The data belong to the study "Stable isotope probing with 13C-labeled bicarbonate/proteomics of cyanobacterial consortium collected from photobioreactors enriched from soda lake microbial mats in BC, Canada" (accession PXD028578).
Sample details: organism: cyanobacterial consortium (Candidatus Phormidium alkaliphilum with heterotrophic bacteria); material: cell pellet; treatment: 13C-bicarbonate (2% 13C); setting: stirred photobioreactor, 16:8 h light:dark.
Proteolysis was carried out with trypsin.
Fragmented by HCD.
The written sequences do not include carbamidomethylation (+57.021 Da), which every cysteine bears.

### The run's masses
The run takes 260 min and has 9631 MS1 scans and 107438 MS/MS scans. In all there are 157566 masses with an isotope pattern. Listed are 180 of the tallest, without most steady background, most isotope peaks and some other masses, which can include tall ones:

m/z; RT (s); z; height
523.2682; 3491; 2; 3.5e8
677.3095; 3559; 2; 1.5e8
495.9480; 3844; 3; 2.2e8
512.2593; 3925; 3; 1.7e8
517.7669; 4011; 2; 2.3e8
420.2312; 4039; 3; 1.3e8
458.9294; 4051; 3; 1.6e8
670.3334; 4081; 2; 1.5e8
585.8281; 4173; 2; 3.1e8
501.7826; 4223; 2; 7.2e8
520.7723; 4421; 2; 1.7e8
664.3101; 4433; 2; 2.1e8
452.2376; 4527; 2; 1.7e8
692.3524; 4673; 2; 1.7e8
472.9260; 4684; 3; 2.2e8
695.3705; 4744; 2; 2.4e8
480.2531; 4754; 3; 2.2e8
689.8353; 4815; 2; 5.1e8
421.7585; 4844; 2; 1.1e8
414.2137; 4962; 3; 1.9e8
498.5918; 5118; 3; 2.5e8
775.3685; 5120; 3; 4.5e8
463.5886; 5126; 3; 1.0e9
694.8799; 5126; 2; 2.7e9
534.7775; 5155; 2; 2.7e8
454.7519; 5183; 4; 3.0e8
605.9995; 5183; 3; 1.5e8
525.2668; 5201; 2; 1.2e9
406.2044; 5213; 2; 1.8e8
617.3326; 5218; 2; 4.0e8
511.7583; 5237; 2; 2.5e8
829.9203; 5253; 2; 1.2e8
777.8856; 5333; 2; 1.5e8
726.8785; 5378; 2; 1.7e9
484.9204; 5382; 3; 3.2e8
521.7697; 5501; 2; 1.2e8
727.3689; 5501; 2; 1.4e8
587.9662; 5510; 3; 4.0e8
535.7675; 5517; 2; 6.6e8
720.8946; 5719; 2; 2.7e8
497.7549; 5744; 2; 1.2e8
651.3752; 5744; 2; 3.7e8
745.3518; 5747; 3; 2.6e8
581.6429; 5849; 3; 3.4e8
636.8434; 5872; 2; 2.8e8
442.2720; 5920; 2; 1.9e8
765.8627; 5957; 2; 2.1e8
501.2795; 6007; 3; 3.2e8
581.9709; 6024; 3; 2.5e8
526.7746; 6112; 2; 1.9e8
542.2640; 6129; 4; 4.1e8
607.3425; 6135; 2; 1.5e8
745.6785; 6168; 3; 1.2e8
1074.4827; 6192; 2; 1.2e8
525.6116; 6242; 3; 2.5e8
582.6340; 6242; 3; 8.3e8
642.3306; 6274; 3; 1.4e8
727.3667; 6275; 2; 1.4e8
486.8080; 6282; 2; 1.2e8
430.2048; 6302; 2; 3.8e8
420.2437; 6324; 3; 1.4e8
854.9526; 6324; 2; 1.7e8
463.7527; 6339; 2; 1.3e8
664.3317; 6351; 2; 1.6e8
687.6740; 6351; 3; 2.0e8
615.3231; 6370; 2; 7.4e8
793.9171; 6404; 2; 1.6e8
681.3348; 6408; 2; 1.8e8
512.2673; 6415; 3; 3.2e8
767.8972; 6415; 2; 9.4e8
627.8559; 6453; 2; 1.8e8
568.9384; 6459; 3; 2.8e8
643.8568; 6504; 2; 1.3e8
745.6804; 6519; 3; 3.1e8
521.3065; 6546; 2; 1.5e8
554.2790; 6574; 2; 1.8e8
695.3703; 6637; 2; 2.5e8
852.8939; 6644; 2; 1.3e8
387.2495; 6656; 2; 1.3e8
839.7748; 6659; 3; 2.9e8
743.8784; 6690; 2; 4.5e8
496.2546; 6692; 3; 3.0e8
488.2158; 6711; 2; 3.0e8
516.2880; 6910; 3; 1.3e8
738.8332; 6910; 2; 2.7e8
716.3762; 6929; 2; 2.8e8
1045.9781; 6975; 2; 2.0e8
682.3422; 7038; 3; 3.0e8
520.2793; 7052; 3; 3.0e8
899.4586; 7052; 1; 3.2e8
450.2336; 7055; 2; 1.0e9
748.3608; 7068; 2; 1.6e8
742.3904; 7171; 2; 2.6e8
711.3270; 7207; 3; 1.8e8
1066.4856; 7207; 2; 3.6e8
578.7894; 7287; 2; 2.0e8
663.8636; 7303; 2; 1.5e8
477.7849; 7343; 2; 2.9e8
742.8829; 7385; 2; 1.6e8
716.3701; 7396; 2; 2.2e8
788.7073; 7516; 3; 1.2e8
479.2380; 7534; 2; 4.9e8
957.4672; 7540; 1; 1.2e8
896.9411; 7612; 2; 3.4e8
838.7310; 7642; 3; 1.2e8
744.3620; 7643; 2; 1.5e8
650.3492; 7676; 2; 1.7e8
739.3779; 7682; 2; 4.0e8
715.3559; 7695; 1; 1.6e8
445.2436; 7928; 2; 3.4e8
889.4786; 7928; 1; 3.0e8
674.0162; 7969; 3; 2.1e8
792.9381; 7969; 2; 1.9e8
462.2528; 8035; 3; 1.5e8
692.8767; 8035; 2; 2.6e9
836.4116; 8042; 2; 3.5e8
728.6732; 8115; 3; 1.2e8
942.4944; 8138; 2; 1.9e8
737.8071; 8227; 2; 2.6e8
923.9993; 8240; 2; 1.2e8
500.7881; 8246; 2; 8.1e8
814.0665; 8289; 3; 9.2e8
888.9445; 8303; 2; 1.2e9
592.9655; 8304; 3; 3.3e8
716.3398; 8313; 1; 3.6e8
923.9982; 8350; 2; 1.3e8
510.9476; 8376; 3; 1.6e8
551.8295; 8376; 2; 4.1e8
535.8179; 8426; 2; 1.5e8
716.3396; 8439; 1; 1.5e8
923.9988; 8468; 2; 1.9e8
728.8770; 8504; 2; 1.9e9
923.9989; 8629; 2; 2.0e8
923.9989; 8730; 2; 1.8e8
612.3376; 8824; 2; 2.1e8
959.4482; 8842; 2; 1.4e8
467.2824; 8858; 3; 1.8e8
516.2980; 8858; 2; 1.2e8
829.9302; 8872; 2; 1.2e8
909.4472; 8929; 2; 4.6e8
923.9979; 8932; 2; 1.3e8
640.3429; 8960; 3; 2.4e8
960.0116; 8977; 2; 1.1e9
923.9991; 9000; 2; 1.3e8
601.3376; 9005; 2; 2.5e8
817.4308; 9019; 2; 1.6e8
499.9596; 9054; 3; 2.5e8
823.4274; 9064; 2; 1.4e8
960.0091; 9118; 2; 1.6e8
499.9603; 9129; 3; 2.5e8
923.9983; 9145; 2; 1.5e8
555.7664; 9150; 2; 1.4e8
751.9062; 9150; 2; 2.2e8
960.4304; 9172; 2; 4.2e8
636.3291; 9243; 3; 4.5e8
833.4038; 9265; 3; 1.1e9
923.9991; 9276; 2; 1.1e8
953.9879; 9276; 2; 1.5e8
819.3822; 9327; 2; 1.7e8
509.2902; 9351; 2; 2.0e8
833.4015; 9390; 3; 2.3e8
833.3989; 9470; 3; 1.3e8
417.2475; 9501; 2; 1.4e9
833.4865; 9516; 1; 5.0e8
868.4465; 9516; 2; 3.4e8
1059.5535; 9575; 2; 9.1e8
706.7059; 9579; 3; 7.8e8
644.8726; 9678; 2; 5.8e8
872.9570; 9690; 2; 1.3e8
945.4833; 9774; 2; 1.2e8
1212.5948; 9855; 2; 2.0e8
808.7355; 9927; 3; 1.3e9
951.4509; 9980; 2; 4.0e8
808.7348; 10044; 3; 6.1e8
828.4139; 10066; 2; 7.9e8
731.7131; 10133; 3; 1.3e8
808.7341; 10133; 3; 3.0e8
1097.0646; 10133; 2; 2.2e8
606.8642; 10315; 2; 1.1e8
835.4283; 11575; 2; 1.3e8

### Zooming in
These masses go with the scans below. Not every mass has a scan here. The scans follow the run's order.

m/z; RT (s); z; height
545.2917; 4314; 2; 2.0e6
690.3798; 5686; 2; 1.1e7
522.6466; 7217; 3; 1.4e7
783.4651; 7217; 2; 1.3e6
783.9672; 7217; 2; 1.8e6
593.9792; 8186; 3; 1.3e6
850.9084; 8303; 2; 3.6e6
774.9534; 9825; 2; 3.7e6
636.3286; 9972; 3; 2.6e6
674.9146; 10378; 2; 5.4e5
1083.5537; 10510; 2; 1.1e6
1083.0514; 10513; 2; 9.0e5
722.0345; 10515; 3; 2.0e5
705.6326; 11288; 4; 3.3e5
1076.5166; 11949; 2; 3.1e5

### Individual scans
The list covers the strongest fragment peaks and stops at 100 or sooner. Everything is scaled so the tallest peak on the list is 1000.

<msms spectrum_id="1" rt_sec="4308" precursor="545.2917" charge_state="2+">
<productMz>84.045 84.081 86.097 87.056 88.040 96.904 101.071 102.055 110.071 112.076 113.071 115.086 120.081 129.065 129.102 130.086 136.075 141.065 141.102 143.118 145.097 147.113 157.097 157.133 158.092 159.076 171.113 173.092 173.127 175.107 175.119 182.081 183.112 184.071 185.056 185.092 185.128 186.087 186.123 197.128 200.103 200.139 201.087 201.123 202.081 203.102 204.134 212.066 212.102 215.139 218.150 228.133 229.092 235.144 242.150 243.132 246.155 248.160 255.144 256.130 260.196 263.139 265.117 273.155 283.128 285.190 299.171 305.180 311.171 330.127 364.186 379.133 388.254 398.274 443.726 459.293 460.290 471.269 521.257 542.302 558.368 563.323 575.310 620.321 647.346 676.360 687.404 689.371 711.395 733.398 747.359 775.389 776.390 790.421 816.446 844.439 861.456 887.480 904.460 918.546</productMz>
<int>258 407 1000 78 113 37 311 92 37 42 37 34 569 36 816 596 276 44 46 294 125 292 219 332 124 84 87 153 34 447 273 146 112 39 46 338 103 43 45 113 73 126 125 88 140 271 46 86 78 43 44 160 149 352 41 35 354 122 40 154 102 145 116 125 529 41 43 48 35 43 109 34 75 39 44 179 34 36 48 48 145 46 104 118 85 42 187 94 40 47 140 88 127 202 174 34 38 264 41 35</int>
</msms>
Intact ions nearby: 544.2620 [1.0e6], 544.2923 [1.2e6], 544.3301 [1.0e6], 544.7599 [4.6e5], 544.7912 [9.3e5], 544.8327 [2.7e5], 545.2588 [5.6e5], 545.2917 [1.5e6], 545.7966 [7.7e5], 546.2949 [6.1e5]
Interpretation: GKREDNIEK at M+1
Probability correct: 25%
Peak labels: {"y1": 147.11, "y6": 747.36, "b2": 186.12, "b4": 471.27, "y1-H2O": 129.10, "y1-NH3": 130.09, "y7-NH3++": 443.73, "immonium E-H2O": 84.05, "immonium K-NH3": 84.08, "immonium L/I": 86.10, "immonium N": 87.06, "immonium D": 88.04, "immonium E": 102.06}

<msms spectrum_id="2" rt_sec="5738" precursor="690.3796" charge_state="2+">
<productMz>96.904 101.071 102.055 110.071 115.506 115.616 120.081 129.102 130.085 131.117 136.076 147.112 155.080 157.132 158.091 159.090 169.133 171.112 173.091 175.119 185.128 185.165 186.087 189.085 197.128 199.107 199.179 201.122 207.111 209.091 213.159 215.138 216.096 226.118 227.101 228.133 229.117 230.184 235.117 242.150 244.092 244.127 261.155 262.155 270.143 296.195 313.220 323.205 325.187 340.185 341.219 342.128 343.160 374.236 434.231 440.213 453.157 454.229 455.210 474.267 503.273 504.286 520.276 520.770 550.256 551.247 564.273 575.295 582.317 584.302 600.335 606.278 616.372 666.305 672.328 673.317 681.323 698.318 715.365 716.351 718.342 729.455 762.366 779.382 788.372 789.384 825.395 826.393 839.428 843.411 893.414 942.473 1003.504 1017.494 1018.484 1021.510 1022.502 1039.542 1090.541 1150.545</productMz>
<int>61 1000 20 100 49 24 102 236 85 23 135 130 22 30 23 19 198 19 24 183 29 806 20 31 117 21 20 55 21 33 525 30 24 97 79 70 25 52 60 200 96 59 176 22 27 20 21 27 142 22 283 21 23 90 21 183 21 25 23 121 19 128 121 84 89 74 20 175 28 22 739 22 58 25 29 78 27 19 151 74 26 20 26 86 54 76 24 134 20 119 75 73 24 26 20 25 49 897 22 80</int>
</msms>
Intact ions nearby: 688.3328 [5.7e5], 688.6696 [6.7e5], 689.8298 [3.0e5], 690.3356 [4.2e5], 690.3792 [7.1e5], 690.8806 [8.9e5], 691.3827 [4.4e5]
Interpretation: VLQPVQDPELNK
Probability correct: 99%
Peak labels: {"y1": 147.11, "y2": 261.16, "y3": 374.24, "y4": 503.27, "y5": 600.34, "y6": 715.37, "y7": 843.41, "y8": 942.47, "y9": 1039.54, "y9++": 520.28, "y10++": 584.30, "b2": 213.16, "b3": 341.22, "y1-H2O": 129.10, "y1-NH3": 130.09, "y2-NH3": 244.13, "y5-H2O": 582.32, "y7-H2O": 825.40, "y7-NH3": 826.39, "y9-NH3": 1022.50, "y10-H2O++": 575.30, "b3-H2O": 323.21, "a2": 185.17, "a3": 313.22, "int(PV-CO)": 169.13, "int(PV)": 197.13, "int(PE-CO)": 199.11, "int(PE-H2O)": 209.09, "int(QD-CO)": 216.10, "int(QP)": 226.12, "int(PE)": 227.10, "int(VQ)": 228.13, "int(LQ)": 242.15, "int(QD)": 244.09, "int(QPV)": 325.19, "int(PEL)": 340.19, "int(DPE)": 342.13, "int(VQD)": 343.16, "int(PVQD)": 440.21, "int(PELN)": 454.23, "int(DPEL)": 455.21, "int(PVQDPE)": 666.31, "immonium Q": 101.07, "immonium E": 102.06}

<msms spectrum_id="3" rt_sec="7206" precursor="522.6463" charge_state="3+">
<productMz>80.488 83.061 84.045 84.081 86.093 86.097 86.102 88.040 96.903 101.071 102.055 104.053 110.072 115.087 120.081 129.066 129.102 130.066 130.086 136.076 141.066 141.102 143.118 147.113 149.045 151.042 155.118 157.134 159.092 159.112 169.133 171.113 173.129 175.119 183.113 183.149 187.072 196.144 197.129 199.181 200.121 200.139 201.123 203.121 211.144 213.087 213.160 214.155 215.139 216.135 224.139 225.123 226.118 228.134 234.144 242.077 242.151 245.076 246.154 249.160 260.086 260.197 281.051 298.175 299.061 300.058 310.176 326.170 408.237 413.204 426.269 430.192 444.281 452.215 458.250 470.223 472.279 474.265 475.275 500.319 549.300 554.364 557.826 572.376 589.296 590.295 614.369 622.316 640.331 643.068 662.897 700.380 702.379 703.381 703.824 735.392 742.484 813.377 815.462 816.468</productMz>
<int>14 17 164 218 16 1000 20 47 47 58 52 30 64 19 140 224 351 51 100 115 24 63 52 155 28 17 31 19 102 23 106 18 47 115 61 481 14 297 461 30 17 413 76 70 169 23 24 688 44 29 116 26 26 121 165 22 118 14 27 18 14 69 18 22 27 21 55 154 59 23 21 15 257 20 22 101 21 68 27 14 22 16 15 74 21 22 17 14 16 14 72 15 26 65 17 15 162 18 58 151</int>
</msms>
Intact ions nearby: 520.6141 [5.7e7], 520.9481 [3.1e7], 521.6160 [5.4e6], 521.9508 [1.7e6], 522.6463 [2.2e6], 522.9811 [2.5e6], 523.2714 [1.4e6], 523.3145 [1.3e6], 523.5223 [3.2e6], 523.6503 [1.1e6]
Interpretation: QIPLDSGIGIKPISK
Probability correct: 99%
Peak labels: {"y1": 147.11, "y2": 234.14, "y4": 444.28, "y5": 572.38, "y7": 742.48, "y10++": 500.32, "y11++": 557.83, "y12++": 614.37, "y13++": 662.90, "b2": 242.15, "y1-H2O": 129.10, "y1-NH3": 130.09, "y2-H2O": 216.14, "y4-H2O": 426.27, "y5-H2O": 554.36, "b2-H2O": 224.14, "b2-NH3": 225.12, "b5-H2O": 549.30, "a1": 101.07, "a2": 214.16, "int(GIG)": 228.13, "int(DSG-H2O)": 242.08, "int(DSG)": 260.09, "int(PIS)": 298.18, "int(PLD)": 326.17, "int(PLDS)": 413.20, "int(PLDSG)": 470.22, "immonium Q-NH3": 84.05, "immonium K-NH3": 84.08, "immonium L/I": 86.10, "immonium D": 88.04}

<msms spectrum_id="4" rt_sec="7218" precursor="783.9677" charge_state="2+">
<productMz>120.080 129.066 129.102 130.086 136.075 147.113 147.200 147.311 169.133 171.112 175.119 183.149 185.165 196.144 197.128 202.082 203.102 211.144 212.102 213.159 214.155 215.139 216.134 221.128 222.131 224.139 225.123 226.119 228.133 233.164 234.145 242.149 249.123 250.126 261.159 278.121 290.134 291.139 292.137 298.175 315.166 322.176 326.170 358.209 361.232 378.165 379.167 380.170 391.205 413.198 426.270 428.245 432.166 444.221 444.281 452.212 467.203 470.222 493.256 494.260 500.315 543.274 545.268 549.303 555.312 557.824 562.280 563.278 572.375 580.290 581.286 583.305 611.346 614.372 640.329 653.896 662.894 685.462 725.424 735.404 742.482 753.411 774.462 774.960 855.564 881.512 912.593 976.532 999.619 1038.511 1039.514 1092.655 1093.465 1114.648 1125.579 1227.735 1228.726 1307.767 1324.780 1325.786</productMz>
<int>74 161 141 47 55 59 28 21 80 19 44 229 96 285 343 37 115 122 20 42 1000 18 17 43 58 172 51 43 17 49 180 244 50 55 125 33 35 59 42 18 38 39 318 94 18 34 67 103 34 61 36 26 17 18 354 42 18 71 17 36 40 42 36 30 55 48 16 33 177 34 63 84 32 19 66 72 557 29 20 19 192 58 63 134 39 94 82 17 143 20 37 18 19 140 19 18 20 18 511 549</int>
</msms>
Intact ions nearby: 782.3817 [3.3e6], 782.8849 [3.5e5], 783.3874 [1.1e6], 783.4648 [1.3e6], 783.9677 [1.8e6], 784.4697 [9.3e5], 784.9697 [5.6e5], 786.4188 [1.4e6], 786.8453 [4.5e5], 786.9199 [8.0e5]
Interpretation: QIPLDSGIGIKPISK at M+1
Probability correct: 99%
Peak labels: {"y1": 147.11, "y2": 234.15, "y4": 444.28, "y5": 572.38, "y6": 685.46, "y7": 742.48, "y8": 855.56, "y9": 912.59, "y10": 999.62, "y10++": 500.32, "y11": 1114.65, "y11++": 557.82, "y12": 1227.74, "y12++": 614.37, "y13": 1324.78, "y13++": 662.89, "b2": 242.15, "y1-H2O": 129.10, "y1-NH3": 130.09, "y2-H2O": 216.13, "y4-H2O": 426.27, "y13-NH3": 1307.77, "y13-H2O++": 653.90, "b2-H2O": 224.14, "b2-NH3": 225.12, "b3-NH3": 322.18, "b5-H2O": 549.30, "a2": 214.16, "prec-H2O++": 774.46, "prec-NH3++": 774.96, "int(GI)": 171.11, "int(IP-CO)": 183.15, "int(IP)": 211.14, "int(GIG)": 228.13, "int(PIS)": 298.18, "int(SGIG)": 315.17, "int(PLD)": 326.17, "int(PLDSG)": 470.22, "int(PLDSGI)": 583.31, "y13 13C": 1325.79}

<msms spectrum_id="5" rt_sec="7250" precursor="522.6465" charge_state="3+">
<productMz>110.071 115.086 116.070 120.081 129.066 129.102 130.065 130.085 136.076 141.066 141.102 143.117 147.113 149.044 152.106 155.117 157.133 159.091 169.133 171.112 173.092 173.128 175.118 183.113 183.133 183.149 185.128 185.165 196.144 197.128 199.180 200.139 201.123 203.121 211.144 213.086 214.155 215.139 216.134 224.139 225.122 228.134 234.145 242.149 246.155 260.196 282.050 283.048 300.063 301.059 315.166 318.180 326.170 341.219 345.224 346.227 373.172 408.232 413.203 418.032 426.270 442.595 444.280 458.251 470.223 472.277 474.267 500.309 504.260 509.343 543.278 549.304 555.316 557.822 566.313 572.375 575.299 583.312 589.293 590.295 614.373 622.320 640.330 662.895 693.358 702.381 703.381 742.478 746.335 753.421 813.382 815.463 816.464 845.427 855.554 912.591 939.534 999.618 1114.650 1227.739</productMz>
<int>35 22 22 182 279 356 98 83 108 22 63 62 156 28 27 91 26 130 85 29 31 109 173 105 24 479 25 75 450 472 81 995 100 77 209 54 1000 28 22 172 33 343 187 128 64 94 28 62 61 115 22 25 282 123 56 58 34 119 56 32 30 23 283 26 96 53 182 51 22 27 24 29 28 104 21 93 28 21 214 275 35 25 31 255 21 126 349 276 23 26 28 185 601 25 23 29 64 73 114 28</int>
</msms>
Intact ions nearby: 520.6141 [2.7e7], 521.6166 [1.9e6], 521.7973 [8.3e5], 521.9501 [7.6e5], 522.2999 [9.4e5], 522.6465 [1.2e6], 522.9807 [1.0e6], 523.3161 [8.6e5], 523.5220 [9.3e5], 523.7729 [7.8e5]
The same precursor as scan 3. Recurring here: scan 3's y2, y4, y5, y7, y10++, y11++, y12++ and y13++.
Interpretation: QIPLDSGIGIKPISK
Probability correct: 99%
Peak labels: {"y1": 147.11, "y2": 234.15, "y4": 444.28, "y5": 572.38, "y7": 742.48, "y8": 855.55, "y9": 912.59, "y10": 999.62, "y10++": 500.31, "y11": 1114.65, "y11++": 557.82, "y12": 1227.74, "y12++": 614.37, "y13++": 662.90, "b2": 242.15, "y1-H2O": 129.10, "y1-NH3": 130.09, "y2-H2O": 216.13, "y4-H2O": 426.27, "b2-H2O": 224.14, "b2-NH3": 225.12, "b5-H2O": 549.30, "b7-H2O": 693.36, "a2": 214.16, "int(GIG)": 228.13, "int(SGIG)": 315.17, "int(PLD)": 326.17, "int(GIGI)": 341.22, "int(LDSG)": 373.17, "int(PLDS)": 413.20, "int(PLDSG)": 470.22}

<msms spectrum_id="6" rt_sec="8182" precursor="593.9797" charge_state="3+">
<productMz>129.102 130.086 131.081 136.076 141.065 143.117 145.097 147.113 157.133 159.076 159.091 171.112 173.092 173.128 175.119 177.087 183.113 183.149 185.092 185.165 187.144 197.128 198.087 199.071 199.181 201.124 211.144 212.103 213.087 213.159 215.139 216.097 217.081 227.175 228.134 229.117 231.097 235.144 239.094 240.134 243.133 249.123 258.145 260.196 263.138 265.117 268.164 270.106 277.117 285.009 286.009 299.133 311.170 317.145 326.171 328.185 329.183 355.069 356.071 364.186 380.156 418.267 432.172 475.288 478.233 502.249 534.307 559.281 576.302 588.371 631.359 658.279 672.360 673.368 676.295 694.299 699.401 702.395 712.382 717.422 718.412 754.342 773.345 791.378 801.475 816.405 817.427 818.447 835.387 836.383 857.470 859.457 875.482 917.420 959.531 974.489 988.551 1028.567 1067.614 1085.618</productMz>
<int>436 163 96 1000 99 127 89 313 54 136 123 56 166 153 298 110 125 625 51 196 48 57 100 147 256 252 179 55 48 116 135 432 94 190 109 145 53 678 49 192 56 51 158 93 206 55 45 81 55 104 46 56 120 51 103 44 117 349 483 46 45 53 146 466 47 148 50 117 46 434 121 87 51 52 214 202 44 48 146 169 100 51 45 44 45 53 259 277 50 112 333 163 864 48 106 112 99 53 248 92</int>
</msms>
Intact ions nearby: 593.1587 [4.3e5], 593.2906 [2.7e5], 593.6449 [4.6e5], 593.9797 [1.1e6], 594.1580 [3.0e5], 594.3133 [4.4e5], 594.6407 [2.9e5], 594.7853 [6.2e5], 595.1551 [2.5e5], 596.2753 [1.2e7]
Interpretation: VYTNTDPIGTELGGTLK at M+1
Probability correct: 99%
Peak labels: {"y1": 147.11, "y2": 260.20, "y4": 418.27, "y5": 475.29, "y6": 588.37, "y7": 717.42, "y9": 875.48, "y10": 988.55, "y11": 1085.62, "b2": 263.14, "b3": 364.19, "b4": 478.23, "b6": 694.30, "y1-H2O": 129.10, "y1-NH3": 130.09, "y4-NH3++": 201.12, "y7-H2O": 699.40, "y9-H2O": 857.47, "y11-H2O": 1067.61, "y11-H2O++": 534.31, "b6-H2O": 676.30, "b7-H2O": 773.35, "a2": 235.14, "int(GT-CO)": 131.08, "int(GT-H2O)": 141.07, "int(IG-CO)": 143.12, "int(GT)": 159.08, "int(IG)": 171.11, "int(PI-CO)": 183.15, "int(DP-CO)": 185.09, "int(TL-CO)": 187.14, "int(TL-H2O)": 197.13, "int(TN-H2O)": 198.09, "int(TD-H2O)": 199.07, "int(PI)": 211.14, "int(DP)": 213.09, "int(TL)": 215.14, "int(TN)": 216.10, "int(TD)": 217.08, "int(LGG)": 228.13, "int(TE)": 231.10, "int(EL)": 243.13, "int(YT)": 265.12, "int(PIG)": 268.16, "int(TNT-H2O)": 299.13, "int(TNT)": 317.15, "int(DPI)": 326.17, "int(LGGT)": 329.18, "int(TNTD)": 432.17, "immonium Y": 136.08}

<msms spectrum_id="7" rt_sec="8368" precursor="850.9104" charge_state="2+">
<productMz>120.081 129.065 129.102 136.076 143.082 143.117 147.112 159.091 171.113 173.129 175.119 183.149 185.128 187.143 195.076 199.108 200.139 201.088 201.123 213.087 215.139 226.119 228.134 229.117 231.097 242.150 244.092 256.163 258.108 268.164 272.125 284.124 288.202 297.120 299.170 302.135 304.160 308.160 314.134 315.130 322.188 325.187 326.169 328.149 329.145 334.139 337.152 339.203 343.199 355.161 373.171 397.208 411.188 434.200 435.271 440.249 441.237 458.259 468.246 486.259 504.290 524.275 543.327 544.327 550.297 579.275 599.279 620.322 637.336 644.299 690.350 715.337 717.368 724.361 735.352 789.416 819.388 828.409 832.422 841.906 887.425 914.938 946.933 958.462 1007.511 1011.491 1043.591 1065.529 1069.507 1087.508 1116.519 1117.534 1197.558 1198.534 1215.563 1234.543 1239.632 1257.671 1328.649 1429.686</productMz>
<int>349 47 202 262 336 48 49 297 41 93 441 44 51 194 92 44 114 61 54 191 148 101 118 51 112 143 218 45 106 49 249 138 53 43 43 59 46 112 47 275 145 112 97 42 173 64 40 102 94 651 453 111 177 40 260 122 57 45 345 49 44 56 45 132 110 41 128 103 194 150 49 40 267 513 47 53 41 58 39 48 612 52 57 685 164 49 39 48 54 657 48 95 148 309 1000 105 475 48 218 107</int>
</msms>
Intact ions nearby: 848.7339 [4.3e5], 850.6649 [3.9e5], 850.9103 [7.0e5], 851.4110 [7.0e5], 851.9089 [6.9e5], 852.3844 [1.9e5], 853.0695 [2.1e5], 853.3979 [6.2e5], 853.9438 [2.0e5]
Interpretation: AAETIQEAYSSDIFR
Probability correct: 99%
Peak labels: {"y1": 175.12, "y2": 322.19, "y3": 435.27, "y4": 550.30, "y5": 637.34, "y6": 724.36, "y7": 887.43, "y8": 958.46, "y9": 1087.51, "y10": 1215.56, "y11": 1328.65, "y12": 1429.69, "b2": 143.08, "b3": 272.13, "b4": 373.17, "b5": 486.26, "y10-H2O": 1197.56, "y10-NH3": 1198.53, "y10-H2O++": 599.28, "b4-H2O": 355.16, "b5-H2O": 468.25, "a5": 458.26, "prec-H2O++": 841.91, "int(TI-CO)": 187.14, "int(AE)": 201.09, "int(DI-CO)": 201.12, "int(ET-H2O)": 213.09, "int(TI)": 215.14, "int(DI)": 229.12, "int(ET)": 231.10, "int(IQ)": 242.15, "int(QE)": 258.11, "int(AET-H2O)": 284.12, "int(AET)": 302.14, "int(TIQ-H2O)": 325.19, "int(QEA)": 329.15, "int(TIQ)": 343.20, "immonium F": 120.08, "immonium Y": 136.08}

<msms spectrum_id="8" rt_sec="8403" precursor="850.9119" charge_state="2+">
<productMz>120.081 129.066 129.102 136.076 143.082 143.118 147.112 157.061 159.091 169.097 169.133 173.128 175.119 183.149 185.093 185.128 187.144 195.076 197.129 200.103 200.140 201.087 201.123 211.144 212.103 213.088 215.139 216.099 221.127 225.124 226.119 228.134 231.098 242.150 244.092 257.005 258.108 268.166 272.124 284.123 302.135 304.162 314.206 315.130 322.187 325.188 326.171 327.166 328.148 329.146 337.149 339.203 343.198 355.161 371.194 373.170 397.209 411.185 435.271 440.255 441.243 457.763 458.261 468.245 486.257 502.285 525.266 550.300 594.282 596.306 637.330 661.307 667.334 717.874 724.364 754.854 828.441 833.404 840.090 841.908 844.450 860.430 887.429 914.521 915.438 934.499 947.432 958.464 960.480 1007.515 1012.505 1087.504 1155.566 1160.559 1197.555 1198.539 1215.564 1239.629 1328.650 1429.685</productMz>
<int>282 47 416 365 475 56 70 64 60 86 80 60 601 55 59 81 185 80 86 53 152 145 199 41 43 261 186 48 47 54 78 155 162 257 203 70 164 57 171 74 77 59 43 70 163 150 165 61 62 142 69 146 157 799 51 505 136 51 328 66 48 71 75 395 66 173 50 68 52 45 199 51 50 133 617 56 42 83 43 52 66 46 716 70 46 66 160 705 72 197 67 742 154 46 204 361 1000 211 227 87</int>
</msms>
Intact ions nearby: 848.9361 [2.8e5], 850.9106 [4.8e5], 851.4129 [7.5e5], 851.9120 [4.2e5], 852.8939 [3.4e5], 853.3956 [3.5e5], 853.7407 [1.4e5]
Same precursor as scan 7. Recurring here: scan 7's y5, y6, y7, y8, y9, y10, y11 and y12.
Interpretation: AAETIQEAYSSDIFR
Probability correct: 99%
Peak labels: {"y1": 175.12, "y2": 322.19, "y3": 435.27, "y4": 550.30, "y5": 637.33, "y6": 724.36, "y7": 887.43, "y8": 958.46, "y9": 1087.50, "y10": 1215.56, "y11": 1328.65, "y12": 1429.69, "b2": 143.08, "b3": 272.12, "b4": 373.17, "b5": 486.26, "y10-H2O": 1197.56, "y10-NH3": 1198.54, "b4-H2O": 355.16, "b5-H2O": 468.25, "b6-H2O": 596.31, "a5": 458.26, "prec-H2O++": 841.91, "int(TI-CO)": 187.14, "int(TI-H2O)": 197.13, "int(AE)": 201.09, "int(ET-H2O)": 213.09, "int(TI)": 215.14, "int(ET)": 231.10, "int(IQ)": 242.15, "int(QE)": 258.11, "int(AET-H2O)": 284.12, "int(AET)": 302.14, "int(TIQ-H2O)": 325.19, "int(QEA)": 329.15, "int(TIQ)": 343.20, "int(IQE)": 371.19, "immonium F": 120.08, "immonium Y": 136.08}

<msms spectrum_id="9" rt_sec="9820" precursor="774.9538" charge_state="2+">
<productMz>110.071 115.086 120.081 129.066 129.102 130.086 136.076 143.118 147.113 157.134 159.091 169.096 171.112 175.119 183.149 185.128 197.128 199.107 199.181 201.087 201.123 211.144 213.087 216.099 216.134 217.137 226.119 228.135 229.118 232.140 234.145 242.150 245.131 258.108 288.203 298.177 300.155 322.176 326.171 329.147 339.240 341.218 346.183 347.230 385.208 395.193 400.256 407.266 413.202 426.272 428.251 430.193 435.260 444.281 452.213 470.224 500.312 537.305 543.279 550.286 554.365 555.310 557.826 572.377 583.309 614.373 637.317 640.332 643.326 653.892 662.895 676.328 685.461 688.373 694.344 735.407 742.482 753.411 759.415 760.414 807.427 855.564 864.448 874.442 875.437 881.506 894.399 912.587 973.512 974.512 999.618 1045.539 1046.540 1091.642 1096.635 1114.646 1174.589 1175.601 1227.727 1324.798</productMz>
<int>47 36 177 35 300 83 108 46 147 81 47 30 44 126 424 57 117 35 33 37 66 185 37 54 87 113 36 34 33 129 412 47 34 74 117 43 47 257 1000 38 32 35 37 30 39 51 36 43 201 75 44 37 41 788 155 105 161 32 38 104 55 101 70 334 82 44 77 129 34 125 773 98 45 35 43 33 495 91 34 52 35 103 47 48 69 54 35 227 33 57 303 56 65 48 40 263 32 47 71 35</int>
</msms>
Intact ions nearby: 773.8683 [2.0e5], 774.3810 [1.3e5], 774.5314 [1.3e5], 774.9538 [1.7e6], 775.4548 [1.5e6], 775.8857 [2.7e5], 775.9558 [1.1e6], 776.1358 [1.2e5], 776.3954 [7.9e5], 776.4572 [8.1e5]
Against scan 3, the neutral mass is about 17.02 Da lighter. The peaks in common include that scan's y2, y4, y5, y7, y10++, y11++, y12++ and y13++.
Interpretation: [Gln->pyro-Glu]-QIPLDSGIGIKPISK
Probability correct: 99%
Peak labels: {"y1": 147.11, "y2": 234.15, "y3": 347.23, "y4": 444.28, "y5": 572.38, "y6": 685.46, "y7": 742.48, "y8": 855.56, "y9": 912.59, "y10": 999.62, "y10++": 500.31, "y11": 1114.65, "y11++": 557.83, "y12": 1227.73, "y12++": 614.37, "y13++": 662.90, "b3": 322.18, "b4": 435.26, "b5": 550.29, "b6": 637.32, "b7": 694.34, "b8": 807.43, "b9": 864.45, "y1-H2O": 129.10, "y1-NH3": 130.09, "y2-H2O": 216.13, "y4-H2O": 426.27, "y5-H2O": 554.37, "y11-H2O": 1096.64, "y13-H2O++": 653.89, "b7-H2O": 676.33, "a2": 197.13, "a4": 407.27, "int(GI-CO)": 143.12, "int(GI)": 171.11, "int(IP-CO)": 183.15, "int(IS)": 201.12, "int(IP)": 211.14, "int(GIG)": 228.14, "int(LD)": 229.12, "int(PIS)": 298.18, "int(PLD)": 326.17, "int(IKP)": 339.24, "int(GIGI)": 341.22, "int(PLDS)": 413.20, "int(PLDSG)": 470.22, "int(PLDSGI)": 583.31}

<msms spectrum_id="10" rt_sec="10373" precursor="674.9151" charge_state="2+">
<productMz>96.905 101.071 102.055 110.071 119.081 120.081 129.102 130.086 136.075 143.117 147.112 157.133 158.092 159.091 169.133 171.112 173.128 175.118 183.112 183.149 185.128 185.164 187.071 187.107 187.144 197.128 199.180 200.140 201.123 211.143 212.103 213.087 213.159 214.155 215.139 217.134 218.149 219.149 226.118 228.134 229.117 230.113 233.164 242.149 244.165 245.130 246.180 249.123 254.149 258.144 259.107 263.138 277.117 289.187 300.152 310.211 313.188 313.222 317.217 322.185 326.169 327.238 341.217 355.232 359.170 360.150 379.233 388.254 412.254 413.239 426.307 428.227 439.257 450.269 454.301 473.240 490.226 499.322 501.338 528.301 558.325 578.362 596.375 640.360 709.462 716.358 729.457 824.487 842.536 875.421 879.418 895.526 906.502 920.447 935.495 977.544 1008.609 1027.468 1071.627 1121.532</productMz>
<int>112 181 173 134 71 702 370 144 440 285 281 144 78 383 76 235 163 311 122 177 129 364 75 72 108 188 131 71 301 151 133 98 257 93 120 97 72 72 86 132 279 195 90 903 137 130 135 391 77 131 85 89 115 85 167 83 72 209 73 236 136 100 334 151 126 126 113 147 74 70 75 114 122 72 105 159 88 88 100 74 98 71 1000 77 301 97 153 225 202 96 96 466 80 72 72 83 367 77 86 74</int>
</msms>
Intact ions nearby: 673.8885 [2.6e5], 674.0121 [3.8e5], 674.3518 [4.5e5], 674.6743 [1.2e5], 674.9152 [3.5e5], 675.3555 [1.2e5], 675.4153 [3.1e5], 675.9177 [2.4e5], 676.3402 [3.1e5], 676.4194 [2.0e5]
Interpretation: AGLVLADIPPLAAK
Probability correct: 99%
Peak labels: {"y1": 147.11, "y2": 218.15, "y3": 289.19, "y5": 499.32, "y6": 596.38, "y7": 709.46, "y7++": 355.23, "y8": 824.49, "y9": 895.53, "y10": 1008.61, "b3": 242.15, "b4": 341.22, "b5": 454.30, "b7": 640.36, "y1-H2O": 129.10, "y1-NH3": 130.09, "y2-H2O": 200.14, "y2-NH3": 201.12, "y9-H2O++": 439.26, "a2": 101.07, "a3": 214.16, "a4": 313.22, "a5": 426.31, "int(LAD)": 300.15, "int(DIP)": 326.17, "int(PPLA)": 379.23, "int(LADI)": 413.24, "int(PPLAA)": 450.27}
Further peaks fit a co-eluting peptide: EFTQLDIIAAVK, 2+, precursor 674.38. Ions: y2 246.18, b2 277.12, y3 317.22, y4 388.25, y5 501.34, y8 842.54

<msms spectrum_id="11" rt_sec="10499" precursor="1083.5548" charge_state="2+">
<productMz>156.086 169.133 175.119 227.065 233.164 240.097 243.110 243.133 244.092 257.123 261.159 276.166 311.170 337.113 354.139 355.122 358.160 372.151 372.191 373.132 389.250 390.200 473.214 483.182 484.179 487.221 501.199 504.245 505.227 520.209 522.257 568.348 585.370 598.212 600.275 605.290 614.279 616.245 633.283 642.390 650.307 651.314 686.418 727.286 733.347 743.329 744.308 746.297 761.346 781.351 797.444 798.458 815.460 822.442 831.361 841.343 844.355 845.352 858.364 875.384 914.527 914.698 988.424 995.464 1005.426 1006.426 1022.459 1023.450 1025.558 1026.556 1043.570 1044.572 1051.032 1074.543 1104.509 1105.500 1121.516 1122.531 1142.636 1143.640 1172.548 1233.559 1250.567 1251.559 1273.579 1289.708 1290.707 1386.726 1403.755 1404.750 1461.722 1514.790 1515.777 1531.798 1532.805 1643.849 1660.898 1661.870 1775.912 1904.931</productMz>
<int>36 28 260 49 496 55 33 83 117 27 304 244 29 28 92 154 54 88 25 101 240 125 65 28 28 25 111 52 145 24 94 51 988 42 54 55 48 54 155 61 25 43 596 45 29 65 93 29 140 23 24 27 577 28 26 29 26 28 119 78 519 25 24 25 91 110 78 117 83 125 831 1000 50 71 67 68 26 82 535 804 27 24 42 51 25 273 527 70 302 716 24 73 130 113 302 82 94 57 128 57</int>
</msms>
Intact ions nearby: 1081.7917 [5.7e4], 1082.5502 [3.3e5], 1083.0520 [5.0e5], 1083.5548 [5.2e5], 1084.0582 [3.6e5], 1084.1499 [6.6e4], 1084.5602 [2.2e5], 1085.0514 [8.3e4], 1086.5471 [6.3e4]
Interpretation: FLEDQQNFVEVETPVLTR at M+2
Probability correct: 99%
Peak labels: {"y1": 175.12, "y2": 276.17, "y3": 389.25, "y5": 585.37, "y6": 686.42, "y7": 815.46, "y8": 914.53, "y9": 1043.57, "y10": 1142.64, "y11": 1289.71, "y12": 1403.76, "y13": 1531.80, "b2": 261.16, "b3": 390.20, "b4": 505.23, "b5": 633.28, "b6": 761.35, "b7": 875.38, "b8": 1022.46, "b9": 1121.52, "b10": 1250.57, "y5-NH3": 568.35, "y7-H2O": 797.44, "y9-H2O": 1025.56, "y12-NH3": 1386.73, "y13-NH3": 1514.79, "b3-H2O": 372.19, "b4-H2O": 487.22, "b6-H2O": 743.33, "b7-NH3": 858.36, "b8-NH3": 1005.43, "a2": 233.16, "a5": 605.29, "a6": 733.35, "int(QN)": 243.11, "int(LE)": 243.13, "int(DQ)": 244.09, "int(QQ)": 257.12, "int(EDQ-H2O)": 355.12, "int(LED)": 358.16, "int(DQQ)": 372.15, "int(EDQ)": 373.13, "b8-NH3 13C": 1006.43, "y9-H2O 13C": 1026.56, "y9 13C": 1044.57, "y10 13C": 1143.64, "b10 13C": 1251.56, "y11 13C": 1290.71, "y12 13C": 1404.75, "y13 13C": 1532.81}

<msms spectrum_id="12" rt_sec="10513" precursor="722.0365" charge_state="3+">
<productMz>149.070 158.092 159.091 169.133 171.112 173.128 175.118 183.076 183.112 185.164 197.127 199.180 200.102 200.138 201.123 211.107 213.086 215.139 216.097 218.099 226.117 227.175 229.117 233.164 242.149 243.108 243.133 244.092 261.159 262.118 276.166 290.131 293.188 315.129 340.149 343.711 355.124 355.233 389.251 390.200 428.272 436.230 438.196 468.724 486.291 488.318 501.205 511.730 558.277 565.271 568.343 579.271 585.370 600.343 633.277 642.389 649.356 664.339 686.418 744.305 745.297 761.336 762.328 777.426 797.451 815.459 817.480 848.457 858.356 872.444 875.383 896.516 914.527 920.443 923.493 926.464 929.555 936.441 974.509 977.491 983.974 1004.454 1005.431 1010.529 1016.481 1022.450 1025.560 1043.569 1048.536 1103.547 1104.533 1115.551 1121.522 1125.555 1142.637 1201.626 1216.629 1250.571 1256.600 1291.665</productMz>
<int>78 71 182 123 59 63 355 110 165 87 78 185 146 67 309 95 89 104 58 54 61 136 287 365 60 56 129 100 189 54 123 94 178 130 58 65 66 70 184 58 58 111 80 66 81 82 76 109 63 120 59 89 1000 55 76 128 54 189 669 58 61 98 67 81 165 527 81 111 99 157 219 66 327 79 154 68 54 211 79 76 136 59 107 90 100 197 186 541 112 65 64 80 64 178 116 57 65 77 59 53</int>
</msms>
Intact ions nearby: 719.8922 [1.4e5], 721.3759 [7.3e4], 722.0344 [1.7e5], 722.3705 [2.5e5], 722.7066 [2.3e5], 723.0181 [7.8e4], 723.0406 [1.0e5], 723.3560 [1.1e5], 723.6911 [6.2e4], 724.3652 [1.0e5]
Interpretation: FLEDQQNFVEVETPVLTR
Probability correct: 99%
Peak labels: {"y1": 175.12, "y2": 276.17, "y3": 389.25, "y4": 488.32, "y5": 585.37, "y5++": 293.19, "y6": 686.42, "y6++": 343.71, "y7": 815.46, "y8": 914.53, "y9": 1043.57, "y10": 1142.64, "b2": 261.16, "b3": 390.20, "b6": 761.34, "b7": 875.38, "b8": 1022.45, "b9": 1121.52, "b10": 1250.57, "y1-NH3": 158.09, "y5-NH3": 568.34, "y7-H2O": 797.45, "y8-H2O": 896.52, "y9-H2O": 1025.56, "b7-NH3": 858.36, "b8-NH3": 1005.43, "a2": 233.16, "int(PV-CO)": 169.13, "int(PV)": 197.13, "int(VE-CO)": 201.12, "int(VE-H2O)": 211.11, "int(LT)": 215.14, "int(DQ-CO)": 216.10, "int(VE)": 229.12, "int(QN)": 243.11, "int(LE)": 243.13, "int(DQ)": 244.09, "int(NF)": 262.12}

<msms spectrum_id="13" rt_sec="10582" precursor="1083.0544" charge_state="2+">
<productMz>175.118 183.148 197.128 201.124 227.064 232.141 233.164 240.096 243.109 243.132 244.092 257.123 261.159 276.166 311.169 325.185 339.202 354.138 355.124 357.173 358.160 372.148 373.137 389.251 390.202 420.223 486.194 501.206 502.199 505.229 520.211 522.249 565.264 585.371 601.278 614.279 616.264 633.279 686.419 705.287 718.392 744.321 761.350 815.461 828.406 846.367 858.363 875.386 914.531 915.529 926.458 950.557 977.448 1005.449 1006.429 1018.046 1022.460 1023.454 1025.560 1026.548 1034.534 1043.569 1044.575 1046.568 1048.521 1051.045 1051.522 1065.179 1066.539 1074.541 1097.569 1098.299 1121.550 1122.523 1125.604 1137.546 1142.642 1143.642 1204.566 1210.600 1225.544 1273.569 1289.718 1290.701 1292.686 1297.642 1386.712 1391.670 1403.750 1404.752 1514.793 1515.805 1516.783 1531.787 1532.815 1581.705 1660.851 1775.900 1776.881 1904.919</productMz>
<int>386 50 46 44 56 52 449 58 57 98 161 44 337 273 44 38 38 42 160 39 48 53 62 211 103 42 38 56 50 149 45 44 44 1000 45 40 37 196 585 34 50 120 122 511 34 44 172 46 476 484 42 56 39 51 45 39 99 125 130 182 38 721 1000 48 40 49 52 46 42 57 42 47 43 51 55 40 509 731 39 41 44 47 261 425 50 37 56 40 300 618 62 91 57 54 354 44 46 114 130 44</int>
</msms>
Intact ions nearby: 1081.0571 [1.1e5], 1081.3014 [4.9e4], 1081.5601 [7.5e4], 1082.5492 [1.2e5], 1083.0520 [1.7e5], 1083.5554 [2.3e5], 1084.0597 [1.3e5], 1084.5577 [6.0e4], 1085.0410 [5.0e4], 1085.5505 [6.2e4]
Interpretation: FLEDQQNFVEVETPVLTR at M+1
Probability correct: 90%
Peak labels: {"y1": 175.12, "y2": 276.17, "y3": 389.25, "y5": 585.37, "y6": 686.42, "y7": 815.46, "y8": 914.53, "y9": 1043.57, "y10": 1142.64, "y11": 1289.72, "y12": 1403.75, "b2": 261.16, "b3": 390.20, "b4": 505.23, "b5": 633.28, "b6": 761.35, "b7": 875.39, "b8": 1022.46, "y9-H2O": 1025.56, "y9-NH3": 1026.55, "y10-NH3": 1125.60, "y12-NH3": 1386.71, "y13-NH3": 1514.79, "b5-NH3": 616.26, "b6-NH3": 744.32, "b7-NH3": 858.36, "a2": 233.16, "int(PV)": 197.13, "int(QN)": 243.11, "int(LE)": 243.13, "int(DQ)": 244.09, "int(QQ)": 257.12, "int(EDQ-H2O)": 355.12, "int(LED)": 358.16, "int(DQQ)": 372.15, "int(EDQ)": 373.14, "int(DQQN)": 486.19, "y8 13C": 915.53, "y9 13C": 1044.58, "y10 13C": 1143.64, "y12 13C": 1404.75, "y13-NH3 13C": 1515.81}

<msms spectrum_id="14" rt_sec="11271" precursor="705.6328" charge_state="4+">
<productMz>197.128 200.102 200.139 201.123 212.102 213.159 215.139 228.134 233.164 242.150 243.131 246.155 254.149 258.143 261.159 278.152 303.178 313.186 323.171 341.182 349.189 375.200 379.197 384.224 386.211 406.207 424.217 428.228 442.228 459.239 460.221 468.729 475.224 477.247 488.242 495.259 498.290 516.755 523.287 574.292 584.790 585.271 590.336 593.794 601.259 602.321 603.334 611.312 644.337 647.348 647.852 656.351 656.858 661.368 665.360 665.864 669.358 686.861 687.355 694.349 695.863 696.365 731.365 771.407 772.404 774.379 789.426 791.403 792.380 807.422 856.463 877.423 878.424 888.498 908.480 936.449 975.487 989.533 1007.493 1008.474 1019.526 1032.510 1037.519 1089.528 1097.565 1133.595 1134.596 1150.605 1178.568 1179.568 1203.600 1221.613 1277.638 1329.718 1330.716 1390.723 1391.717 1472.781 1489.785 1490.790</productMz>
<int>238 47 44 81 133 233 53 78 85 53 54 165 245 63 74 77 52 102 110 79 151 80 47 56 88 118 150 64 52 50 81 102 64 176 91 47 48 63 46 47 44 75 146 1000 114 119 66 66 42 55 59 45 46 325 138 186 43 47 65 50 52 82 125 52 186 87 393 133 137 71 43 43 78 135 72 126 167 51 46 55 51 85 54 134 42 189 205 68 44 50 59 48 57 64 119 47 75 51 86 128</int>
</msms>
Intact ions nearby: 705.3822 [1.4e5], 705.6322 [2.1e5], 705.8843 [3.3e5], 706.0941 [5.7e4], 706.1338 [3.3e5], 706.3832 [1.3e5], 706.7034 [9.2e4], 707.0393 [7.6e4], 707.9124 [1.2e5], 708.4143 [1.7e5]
Interpretation: unidentified

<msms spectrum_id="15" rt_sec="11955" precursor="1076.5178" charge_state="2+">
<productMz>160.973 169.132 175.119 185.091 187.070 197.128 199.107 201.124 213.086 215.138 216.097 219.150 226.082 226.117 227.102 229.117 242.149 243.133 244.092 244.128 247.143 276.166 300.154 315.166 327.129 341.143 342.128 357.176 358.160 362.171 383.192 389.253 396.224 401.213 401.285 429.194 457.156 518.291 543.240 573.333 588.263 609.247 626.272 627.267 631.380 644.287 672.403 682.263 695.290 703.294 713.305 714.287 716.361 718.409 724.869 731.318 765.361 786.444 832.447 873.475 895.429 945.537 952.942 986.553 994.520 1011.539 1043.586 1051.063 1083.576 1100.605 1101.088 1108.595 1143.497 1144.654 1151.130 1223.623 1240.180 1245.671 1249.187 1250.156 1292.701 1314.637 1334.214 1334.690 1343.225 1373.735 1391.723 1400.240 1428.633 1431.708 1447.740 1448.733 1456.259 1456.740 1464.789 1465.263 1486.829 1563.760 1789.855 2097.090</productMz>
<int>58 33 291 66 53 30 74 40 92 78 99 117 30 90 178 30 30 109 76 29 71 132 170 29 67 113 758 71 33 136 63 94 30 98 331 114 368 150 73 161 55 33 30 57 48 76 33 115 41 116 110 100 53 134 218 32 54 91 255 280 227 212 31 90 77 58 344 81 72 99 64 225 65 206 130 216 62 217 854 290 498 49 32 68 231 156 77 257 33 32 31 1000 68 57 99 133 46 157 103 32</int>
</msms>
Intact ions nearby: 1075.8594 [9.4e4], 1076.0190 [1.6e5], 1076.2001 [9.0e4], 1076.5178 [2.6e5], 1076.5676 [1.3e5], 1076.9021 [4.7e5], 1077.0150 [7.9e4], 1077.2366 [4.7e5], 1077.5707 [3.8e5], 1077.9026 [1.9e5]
Interpretation: VFDPEDPEDYLNSLEITR
Probability correct: 90%
Peak labels: {"y1": 175.12, "y2": 276.17, "y3": 389.25, "y4": 518.29, "y5": 631.38, "y6": 718.41, "y7": 832.45, "y8": 945.54, "y9": 1108.60, "y10": 1223.62, "b2": 247.14, "b3": 362.17, "b5": 588.26, "b6": 703.29, "y12-H2O": 1431.71, "y12-H2O++": 716.36, "a2": 219.15}

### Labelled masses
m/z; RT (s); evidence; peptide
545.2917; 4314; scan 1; GKREDNIEK at M+1 (only a guess)
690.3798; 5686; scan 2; VLQPVQDPELNK
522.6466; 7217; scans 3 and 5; QIPLDSGIGIKPISK
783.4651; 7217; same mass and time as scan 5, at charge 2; QIPLDSGIGIKPISK
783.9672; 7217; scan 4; QIPLDSGIGIKPISK at M+1
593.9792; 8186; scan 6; VYTNTDPIGTELGGTLK at M+1
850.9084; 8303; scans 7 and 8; AAETIQEAYSSDIFR
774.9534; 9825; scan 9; [Gln->pyro-Glu]-QIPLDSGIGIKPISK
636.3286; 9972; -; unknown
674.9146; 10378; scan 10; AGLVLADIPPLAAK
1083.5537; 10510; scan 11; FLEDQQNFVEVETPVLTR at M+2
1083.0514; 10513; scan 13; FLEDQQNFVEVETPVLTR at M+1
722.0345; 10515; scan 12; FLEDQQNFVEVETPVLTR
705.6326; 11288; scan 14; unknown
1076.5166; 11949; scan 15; VFDPEDPEDYLNSLEITR